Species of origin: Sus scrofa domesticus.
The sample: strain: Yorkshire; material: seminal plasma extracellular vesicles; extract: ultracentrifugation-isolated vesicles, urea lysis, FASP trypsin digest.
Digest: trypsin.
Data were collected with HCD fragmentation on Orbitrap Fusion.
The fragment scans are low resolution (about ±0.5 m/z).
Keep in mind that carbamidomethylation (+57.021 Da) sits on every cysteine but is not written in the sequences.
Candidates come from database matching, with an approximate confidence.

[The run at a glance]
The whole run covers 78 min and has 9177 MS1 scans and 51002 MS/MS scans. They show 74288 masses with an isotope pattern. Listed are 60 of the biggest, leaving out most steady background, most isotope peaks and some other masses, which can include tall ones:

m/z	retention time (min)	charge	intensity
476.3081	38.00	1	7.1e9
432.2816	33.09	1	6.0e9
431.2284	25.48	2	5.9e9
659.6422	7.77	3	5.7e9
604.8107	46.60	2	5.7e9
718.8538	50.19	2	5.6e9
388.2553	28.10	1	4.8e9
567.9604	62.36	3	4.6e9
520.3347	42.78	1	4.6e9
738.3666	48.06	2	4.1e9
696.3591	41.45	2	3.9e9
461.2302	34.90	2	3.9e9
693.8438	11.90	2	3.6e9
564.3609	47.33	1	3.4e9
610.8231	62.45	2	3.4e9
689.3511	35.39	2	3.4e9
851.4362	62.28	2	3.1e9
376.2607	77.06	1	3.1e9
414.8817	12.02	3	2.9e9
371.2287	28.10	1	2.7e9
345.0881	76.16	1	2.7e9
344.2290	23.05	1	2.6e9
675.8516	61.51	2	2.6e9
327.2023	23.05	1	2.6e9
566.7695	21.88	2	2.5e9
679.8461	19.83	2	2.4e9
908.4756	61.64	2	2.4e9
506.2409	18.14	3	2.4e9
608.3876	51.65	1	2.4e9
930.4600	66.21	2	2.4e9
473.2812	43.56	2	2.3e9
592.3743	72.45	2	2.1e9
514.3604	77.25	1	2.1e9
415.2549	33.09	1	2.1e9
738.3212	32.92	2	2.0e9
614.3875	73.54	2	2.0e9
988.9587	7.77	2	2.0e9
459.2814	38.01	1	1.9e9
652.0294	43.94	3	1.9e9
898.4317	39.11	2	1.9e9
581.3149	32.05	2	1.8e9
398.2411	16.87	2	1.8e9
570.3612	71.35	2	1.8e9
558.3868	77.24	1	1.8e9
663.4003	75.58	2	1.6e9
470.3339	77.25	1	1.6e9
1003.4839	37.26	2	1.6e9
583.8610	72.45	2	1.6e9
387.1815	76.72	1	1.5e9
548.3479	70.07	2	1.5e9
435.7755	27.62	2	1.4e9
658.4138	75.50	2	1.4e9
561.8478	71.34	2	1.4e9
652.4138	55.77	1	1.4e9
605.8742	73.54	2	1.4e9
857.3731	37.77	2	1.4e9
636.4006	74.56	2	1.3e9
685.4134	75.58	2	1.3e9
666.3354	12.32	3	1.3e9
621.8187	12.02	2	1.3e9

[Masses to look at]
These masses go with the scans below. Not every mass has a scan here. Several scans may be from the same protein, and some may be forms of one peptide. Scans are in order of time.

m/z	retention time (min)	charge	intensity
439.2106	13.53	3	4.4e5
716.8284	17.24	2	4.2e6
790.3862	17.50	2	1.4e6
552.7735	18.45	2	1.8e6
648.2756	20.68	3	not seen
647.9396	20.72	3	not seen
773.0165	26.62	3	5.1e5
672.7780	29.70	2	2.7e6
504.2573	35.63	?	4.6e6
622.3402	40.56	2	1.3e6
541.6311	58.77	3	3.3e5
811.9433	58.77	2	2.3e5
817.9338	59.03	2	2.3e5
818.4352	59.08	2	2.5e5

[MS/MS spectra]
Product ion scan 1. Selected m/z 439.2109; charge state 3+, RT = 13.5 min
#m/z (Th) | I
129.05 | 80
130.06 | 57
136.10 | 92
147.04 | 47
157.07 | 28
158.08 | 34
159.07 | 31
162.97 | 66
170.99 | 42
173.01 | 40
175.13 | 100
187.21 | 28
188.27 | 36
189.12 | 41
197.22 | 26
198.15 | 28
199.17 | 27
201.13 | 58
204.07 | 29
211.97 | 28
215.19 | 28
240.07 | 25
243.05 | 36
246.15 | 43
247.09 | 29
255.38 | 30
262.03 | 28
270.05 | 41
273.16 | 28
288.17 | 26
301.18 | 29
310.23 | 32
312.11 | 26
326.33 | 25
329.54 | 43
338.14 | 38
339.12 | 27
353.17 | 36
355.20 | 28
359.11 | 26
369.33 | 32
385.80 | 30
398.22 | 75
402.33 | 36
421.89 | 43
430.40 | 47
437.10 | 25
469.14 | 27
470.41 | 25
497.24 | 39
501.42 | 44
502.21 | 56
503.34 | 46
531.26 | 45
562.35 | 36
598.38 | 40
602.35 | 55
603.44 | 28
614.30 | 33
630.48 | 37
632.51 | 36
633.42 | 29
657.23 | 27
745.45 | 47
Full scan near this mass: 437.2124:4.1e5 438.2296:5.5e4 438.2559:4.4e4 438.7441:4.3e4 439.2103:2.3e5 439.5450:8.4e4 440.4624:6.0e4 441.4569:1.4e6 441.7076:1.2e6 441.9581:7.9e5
Hits: unidentified

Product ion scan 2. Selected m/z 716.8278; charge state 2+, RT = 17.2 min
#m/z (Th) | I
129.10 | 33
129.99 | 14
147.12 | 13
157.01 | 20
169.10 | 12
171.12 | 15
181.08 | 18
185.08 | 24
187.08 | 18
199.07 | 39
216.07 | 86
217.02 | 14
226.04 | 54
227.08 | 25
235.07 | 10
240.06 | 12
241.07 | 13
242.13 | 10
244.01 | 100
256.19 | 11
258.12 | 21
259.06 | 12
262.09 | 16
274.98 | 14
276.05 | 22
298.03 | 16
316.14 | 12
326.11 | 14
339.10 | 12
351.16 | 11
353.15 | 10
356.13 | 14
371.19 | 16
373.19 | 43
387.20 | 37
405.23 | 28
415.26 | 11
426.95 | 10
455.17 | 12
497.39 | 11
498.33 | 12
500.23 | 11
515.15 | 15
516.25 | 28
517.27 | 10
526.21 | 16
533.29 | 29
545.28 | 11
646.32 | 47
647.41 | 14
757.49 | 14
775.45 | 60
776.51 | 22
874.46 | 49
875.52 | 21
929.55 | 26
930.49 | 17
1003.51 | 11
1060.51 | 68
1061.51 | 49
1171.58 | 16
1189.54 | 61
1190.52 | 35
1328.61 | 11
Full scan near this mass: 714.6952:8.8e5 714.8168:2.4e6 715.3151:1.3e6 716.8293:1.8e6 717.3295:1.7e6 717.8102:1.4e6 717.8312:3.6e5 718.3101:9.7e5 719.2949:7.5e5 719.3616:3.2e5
Hits: {"NEEGEVELQEEK": 0.99}
Explained peaks: 129.10 is y1-H2O; 147.12 is y1; 216.07 is a2; 226.04 is b2-H2O; 244.01 is b2; 258.12 is y2-H2O; 276.05 is y2; 356.13 is b3-NH3; 373.19 is b3; 387.20 is y3-H2O; 405.23 is y3; 516.25 is y4-NH3; 517.27 is y4-NH3 M+1; 533.29 is y4; 646.32 is y5; 647.41 is y5 M+1; 775.45 is y6; 776.51 is y6 M+1; 874.46 is y7; 875.52 is y7 M+1; 1003.51 is y8; 1060.51 is y9; 1061.51 is y9 M+1; 1171.58 is y10-H2O; 1189.54 is y10; 1190.52 is y10 M+1

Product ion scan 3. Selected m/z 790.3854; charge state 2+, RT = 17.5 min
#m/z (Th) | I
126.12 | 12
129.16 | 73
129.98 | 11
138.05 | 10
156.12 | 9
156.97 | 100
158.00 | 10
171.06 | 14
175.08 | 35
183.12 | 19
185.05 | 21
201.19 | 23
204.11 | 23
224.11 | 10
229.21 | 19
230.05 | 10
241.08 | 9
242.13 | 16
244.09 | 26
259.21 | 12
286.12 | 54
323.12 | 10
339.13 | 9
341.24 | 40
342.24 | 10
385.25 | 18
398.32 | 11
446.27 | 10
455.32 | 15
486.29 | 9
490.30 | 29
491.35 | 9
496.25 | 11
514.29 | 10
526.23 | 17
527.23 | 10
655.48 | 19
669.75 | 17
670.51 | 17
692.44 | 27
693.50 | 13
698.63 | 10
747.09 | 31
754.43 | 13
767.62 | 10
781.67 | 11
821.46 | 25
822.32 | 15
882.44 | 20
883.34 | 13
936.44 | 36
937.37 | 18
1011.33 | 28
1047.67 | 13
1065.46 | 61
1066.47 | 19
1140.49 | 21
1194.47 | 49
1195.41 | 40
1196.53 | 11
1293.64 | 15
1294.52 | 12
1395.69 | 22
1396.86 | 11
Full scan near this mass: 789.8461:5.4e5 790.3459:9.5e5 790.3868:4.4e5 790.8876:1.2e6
Hits: {"SPGPTEEQVEAGGPPK": 0.99}
Explained peaks: 129.16 is y1-H2O; 156.97 is a2; 185.05 is b2; 224.11 is b3-H2O; 242.13 is b3; 244.09 is y2; 323.12 is y3-H2O; 339.13 is b4; 341.24 is y3; 398.32 is y4; 455.32 is y5; 526.23 is y6; 669.75 is y13²⁺; 747.09 is y15²⁺; 754.43 is y8; 882.44 is y9; 883.34 is y9 M+1; 1140.49 is y11; 1395.69 is y14; 1396.86 is y14 M+1

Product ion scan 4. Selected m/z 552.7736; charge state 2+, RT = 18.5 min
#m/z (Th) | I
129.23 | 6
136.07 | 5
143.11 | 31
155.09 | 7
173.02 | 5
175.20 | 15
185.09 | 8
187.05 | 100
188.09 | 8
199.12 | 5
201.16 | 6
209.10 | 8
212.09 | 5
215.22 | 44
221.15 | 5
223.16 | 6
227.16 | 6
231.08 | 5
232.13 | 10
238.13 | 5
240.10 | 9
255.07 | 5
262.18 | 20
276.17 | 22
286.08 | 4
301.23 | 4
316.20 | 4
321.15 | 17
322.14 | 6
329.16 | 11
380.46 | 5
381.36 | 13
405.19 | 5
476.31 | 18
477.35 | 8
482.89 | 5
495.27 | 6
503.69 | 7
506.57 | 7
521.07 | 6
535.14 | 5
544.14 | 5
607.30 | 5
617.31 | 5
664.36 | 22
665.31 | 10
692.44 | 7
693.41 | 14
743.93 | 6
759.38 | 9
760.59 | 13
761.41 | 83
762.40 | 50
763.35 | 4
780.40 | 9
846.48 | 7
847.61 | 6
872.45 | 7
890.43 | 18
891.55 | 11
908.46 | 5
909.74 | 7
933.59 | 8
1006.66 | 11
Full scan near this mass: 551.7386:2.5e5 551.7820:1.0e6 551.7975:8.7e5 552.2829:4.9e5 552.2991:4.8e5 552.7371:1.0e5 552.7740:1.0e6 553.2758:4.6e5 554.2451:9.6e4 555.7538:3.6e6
Hits: {"TLEPGMAETR": 0.99}
Explained peaks: 175.20 is y1; 187.05 is a2; 215.22 is b2; 276.17 is y2; 316.20 is a3; 381.36 is y7²⁺; 405.19 is y3; 476.31 is y4; 477.35 is y4 M+1; 607.30 is y5; 664.36 is y6; 665.31 is y6 M+1; 761.41 is y7; 762.40 is y7 M+1; 872.45 is y8-H2O; 890.43 is y8; 891.55 is y8 M+1

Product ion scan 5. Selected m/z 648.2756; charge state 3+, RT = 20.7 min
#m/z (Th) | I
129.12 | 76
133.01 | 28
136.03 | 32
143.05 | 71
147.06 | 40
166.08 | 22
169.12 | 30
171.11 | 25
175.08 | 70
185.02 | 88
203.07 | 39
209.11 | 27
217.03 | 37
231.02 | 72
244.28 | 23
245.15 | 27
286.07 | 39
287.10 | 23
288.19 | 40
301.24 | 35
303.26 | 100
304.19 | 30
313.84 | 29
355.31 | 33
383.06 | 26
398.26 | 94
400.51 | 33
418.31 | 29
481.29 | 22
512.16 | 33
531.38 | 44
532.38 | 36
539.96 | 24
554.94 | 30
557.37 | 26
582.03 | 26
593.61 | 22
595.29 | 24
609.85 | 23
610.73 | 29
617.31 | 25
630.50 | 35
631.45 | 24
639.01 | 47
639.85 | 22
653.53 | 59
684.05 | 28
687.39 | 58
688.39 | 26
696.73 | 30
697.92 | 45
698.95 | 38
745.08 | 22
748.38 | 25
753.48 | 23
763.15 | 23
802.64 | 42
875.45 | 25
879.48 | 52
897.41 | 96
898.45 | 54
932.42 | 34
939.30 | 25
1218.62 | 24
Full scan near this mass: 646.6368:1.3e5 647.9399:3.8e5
Hits: {"DDTSMSSGDDEDGVLDKR isolated at M+1": 0.99}
Explained peaks: 175.08 is y1; 203.07 is a2; 231.02 is b2; 303.26 is y2; 418.31 is y3; 531.38 is y4; 609.85 is y11²⁺ or y17³⁺; 630.50 is y5; 653.53 is y12²⁺; 687.39 is y6; 688.39 is y6 M+1; 696.73 is y13²⁺; 802.64 is y7; 875.45 is b17-H2O²⁺; 1218.62 is y11

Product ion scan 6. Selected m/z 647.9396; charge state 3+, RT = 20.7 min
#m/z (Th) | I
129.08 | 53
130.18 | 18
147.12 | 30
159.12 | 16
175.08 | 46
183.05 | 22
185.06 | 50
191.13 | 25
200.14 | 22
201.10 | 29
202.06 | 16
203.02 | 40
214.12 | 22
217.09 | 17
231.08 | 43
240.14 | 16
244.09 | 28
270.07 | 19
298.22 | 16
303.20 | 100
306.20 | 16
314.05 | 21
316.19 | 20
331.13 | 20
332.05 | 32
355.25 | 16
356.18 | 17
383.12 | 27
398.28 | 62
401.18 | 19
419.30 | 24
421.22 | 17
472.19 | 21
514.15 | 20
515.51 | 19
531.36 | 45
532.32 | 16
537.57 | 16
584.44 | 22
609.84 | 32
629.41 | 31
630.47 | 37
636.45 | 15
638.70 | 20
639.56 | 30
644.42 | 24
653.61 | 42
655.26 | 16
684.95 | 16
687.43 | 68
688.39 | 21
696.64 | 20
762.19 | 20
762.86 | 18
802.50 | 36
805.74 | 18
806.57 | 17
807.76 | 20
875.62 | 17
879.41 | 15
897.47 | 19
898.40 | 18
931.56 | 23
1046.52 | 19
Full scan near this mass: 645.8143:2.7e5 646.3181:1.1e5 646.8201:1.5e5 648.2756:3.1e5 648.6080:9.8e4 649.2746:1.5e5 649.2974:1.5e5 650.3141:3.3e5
Hits: {"DDTSMSSGDDEDGVLDKR": 0.99}
Explained peaks: 175.08 is y1; 203.02 is a2; 231.08 is b2; 303.20 is y2; 332.05 is b3; 419.30 is b4; 531.36 is y4; 532.32 is y4 M+1; 609.84 is y11²⁺; 630.47 is y5; 653.61 is y12²⁺; 687.43 is y6; 688.39 is y6 M+1; 802.50 is y7; 805.74 is y15²⁺; 931.56 is y8; 1046.52 is y9

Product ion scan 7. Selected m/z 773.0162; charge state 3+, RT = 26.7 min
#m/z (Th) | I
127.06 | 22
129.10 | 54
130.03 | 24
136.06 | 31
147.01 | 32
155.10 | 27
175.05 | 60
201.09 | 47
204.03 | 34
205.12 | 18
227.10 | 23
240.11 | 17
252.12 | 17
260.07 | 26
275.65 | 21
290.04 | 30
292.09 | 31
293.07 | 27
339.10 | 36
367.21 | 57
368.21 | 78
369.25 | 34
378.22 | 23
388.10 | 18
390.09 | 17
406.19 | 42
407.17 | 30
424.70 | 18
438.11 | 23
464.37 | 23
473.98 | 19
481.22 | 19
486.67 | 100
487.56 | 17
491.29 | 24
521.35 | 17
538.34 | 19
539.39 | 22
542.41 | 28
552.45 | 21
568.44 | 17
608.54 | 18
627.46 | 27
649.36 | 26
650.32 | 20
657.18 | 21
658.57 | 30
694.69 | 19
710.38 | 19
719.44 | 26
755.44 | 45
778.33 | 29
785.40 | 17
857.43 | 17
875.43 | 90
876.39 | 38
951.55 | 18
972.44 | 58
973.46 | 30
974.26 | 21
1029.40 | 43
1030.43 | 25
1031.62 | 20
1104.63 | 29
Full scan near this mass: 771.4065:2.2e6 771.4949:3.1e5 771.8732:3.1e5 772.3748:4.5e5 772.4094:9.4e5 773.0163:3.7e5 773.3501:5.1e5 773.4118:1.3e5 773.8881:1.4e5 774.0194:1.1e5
Hits: {"EVGVTNM(ox)QLGDQGPPEETEDR": 0.99}
Explained peaks: 175.05 is y1; 201.09 is a2; 290.04 is y2; 367.21 is b4-H2O; 649.36 is y5; 778.33 is y6; 857.43 is b8-H2O or y7-H2O; 875.43 is y7 or b8; 972.44 is y8; 973.46 is y8 M+1; 1029.40 is y9; 1030.43 is y9 M+1

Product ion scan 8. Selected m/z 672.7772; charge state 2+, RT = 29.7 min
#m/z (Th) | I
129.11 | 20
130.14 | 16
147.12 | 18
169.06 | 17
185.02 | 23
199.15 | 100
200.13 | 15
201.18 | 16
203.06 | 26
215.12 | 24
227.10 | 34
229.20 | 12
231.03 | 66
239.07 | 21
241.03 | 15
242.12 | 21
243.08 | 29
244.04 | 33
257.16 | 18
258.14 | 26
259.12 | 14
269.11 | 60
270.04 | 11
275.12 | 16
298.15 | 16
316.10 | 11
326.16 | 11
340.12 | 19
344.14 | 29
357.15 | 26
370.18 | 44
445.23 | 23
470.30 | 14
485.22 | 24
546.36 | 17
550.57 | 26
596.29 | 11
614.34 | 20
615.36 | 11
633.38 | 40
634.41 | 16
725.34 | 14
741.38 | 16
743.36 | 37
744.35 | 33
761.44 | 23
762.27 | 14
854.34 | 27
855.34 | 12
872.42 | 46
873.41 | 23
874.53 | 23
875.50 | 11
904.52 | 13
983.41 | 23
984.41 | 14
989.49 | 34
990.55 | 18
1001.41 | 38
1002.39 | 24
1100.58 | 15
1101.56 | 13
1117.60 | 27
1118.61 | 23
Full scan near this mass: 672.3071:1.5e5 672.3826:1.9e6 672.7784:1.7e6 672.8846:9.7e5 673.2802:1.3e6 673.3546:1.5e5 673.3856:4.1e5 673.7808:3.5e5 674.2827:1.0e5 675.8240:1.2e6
Hits: {"DDLEEEEDTHL": 0.99}
Explained peaks: 203.06 is a2; 231.03 is b2; 269.11 is y2; 316.10 is a3; 326.16 is b3-H2O; 344.14 is b3; 370.18 is y3; 445.23 is a4; 485.22 is y4; 596.29 is y5-H2O; 614.34 is y5; 725.34 is y6-H2O; 743.36 is y6; 854.34 is y7-H2O; 855.34 is y7-H2O M+1; 872.42 is y7; 873.41 is y7 M+1; 983.41 is y8-H2O; 984.41 is y8-H2O M+1; 1001.41 is y8; 1002.39 is y8 M+1

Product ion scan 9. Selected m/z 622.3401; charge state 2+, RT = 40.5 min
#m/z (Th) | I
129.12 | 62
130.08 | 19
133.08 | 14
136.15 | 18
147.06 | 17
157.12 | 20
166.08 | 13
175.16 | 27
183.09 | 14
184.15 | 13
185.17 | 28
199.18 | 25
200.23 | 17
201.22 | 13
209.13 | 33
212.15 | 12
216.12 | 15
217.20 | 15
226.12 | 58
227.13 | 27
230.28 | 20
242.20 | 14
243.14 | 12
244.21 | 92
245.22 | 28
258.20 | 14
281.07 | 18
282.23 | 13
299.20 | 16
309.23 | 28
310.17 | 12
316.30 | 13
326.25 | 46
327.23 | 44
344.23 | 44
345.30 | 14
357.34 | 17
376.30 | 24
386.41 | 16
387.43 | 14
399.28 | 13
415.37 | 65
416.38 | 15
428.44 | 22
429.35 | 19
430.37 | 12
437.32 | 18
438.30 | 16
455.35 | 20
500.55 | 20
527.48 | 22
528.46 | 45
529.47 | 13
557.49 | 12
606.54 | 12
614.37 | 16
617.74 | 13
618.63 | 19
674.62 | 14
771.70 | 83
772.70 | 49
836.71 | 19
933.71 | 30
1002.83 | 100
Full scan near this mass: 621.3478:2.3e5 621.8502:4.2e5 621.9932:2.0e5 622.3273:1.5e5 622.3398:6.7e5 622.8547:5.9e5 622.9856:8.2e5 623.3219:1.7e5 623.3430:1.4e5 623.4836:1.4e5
Hits: {"ENTQPFVALPK": 0.99}
Explained peaks: 129.12 is y1-H2O; 216.12 is a2; 226.12 is b2-H2O or y2-H2O; 244.21 is b2 or y2; 357.34 is y3; 386.41 is y7²⁺; 428.44 is y4; 455.35 is b4-H2O; 527.48 is y5; 674.62 is y6; 771.70 is y7; 772.70 is y7 M+1

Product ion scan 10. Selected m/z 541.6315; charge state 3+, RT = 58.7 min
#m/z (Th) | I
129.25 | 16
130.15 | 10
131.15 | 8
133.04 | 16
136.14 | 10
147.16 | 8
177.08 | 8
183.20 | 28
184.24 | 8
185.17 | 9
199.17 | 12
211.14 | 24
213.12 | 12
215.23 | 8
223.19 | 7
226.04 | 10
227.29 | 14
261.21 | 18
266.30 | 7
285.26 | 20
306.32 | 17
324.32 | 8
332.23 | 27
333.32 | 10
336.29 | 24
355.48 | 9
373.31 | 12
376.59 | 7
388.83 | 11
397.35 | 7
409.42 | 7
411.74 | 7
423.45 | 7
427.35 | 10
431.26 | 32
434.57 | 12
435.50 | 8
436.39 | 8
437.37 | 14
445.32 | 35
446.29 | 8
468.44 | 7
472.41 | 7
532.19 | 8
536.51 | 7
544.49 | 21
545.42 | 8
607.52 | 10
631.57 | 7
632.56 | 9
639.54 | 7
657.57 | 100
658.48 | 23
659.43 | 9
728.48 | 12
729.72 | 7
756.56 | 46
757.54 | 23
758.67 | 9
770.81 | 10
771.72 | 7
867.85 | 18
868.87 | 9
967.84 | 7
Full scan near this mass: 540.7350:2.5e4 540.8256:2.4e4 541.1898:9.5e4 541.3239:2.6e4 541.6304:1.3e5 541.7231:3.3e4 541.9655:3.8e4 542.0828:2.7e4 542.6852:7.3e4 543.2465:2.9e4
Hits: {"MEGAFLFAVLLHFK": 0.99}
Explained peaks: 129.25 is y1-H2O; 147.16 is y1; 261.21 is b2; 431.26 is y3; 434.57 is b8²⁺; 536.51 is b5; 544.49 is y4 or y9²⁺; 639.54 is y5-H2O; 657.57 is y5; 658.48 is y5 M+1; 756.56 is y6; 757.54 is y6 M+1

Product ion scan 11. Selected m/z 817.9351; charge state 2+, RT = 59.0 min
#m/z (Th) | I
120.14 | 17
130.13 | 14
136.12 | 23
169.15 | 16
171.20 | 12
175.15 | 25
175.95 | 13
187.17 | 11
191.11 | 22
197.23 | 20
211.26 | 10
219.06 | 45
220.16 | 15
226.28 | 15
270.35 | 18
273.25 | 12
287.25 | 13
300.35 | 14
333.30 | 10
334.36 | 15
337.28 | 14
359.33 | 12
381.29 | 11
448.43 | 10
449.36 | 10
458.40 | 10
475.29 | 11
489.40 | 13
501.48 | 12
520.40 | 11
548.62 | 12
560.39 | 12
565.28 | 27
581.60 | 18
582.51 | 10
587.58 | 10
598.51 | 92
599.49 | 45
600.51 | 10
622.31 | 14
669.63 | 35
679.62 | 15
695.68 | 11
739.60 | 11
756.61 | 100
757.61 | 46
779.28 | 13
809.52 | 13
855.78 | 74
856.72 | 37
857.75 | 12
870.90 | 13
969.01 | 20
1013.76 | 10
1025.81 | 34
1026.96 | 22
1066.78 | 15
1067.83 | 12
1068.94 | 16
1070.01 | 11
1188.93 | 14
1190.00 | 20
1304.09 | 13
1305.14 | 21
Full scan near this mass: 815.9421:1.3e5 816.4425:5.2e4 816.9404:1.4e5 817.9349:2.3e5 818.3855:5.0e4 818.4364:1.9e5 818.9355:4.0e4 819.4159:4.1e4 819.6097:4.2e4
Hits: {"FALDYGLVSAPPTGAR": 0.99}
Explained peaks: 136.12 is immonium Y; 175.15 is y1; 219.06 is b2; 501.48 is y5; 581.60 is y6-NH3; 598.51 is y6; 599.49 is y6 M+1; 669.63 is y7; 739.60 is y8-NH3; 756.61 is y8; 757.61 is y8 M+1; 855.78 is y9; 856.72 is y9 M+1; 1025.81 is y11; 1026.96 is y11 M+1; 1188.93 is y12; 1304.09 is y13

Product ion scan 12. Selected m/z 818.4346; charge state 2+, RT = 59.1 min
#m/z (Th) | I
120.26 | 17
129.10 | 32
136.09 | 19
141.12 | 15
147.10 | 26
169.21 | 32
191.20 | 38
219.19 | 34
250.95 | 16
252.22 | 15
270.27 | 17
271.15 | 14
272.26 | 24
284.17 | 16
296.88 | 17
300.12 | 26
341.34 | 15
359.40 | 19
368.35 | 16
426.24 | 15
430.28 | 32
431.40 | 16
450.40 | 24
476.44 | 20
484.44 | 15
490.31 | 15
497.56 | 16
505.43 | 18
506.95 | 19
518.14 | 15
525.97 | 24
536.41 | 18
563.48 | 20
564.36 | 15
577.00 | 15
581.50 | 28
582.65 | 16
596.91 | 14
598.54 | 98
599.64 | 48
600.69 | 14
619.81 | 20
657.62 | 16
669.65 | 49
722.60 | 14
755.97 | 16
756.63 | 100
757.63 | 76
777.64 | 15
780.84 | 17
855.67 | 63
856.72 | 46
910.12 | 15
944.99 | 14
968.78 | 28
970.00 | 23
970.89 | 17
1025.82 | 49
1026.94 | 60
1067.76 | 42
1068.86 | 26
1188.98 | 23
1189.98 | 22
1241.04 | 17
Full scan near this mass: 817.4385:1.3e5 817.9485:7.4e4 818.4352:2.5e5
Hits: {"FALDYGLVSAPPTGAR isolated at M+1": 0.99}
Explained peaks: 191.20 is a2; 219.19 is b2; 484.44 is y5-NH3; 581.50 is y6-NH3; 598.54 is y6; 599.64 is y6 M+1; 669.65 is y7; 756.63 is y8; 855.67 is y9; 968.78 is y10; 1025.82 is y11; 1188.98 is y12; 1189.98 is y12 M+1

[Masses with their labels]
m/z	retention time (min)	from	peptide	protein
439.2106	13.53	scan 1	unknown	-
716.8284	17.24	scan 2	NEEGEVELQEEK	SLC7A3
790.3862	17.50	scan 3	SPGPTEEQVEAGGPPK	Niban 1/2/3 domain-containing protein (A0A8D0MTK6)
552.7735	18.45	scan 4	TLEPGMAETR	SLC7A3
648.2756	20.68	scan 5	DDTSMSSGDDEDGVLDKR isolated at M+1	PDZD9
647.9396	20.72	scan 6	DDTSMSSGDDEDGVLDKR	PDZD9
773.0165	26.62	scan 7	EVGVTNM(ox)QLGDQGPPEETEDR	PODXL
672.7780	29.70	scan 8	DDLEEEEDTHL	PODXL
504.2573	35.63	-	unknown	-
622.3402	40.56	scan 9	ENTQPFVALPK	Niban 1/2/3 domain-containing protein (A0A8D0MTK6)
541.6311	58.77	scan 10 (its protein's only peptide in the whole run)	MEGAFLFAVLLHFK	Alpha-1,3-glucosyltransferase (A0A8D0Q1N0) (rests on one peptide)
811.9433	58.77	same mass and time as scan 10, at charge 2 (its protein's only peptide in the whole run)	MEGAFLFAVLLHFK	Alpha-1,3-glucosyltransferase (A0A8D0Q1N0) (rests on one peptide)
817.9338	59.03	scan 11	FALDYGLVSAPPTGAR	L3HYPDH
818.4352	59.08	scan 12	FALDYGLVSAPPTGAR isolated at M+1	L3HYPDH

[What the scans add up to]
- Scans 2 and 4: 2 peptides of Solute carrier family 7 member 3 (SLC7A3, A0A8D0LQ05). These scans cover residues 18-27 and 438-449 of its 619 residues.
- Scans 3 and 9: 2 peptides of Niban 1/2/3 domain-containing protein (A0A8D0MTK6). These scans cover residues 150-160 and 812-827 of its 934 residues.
- Scans 7 and 8: 2 peptides of Podocalyxin (PODXL, A0A8D0XBD5). These scans cover residues 395-415 and 506-516 of its 516 residues.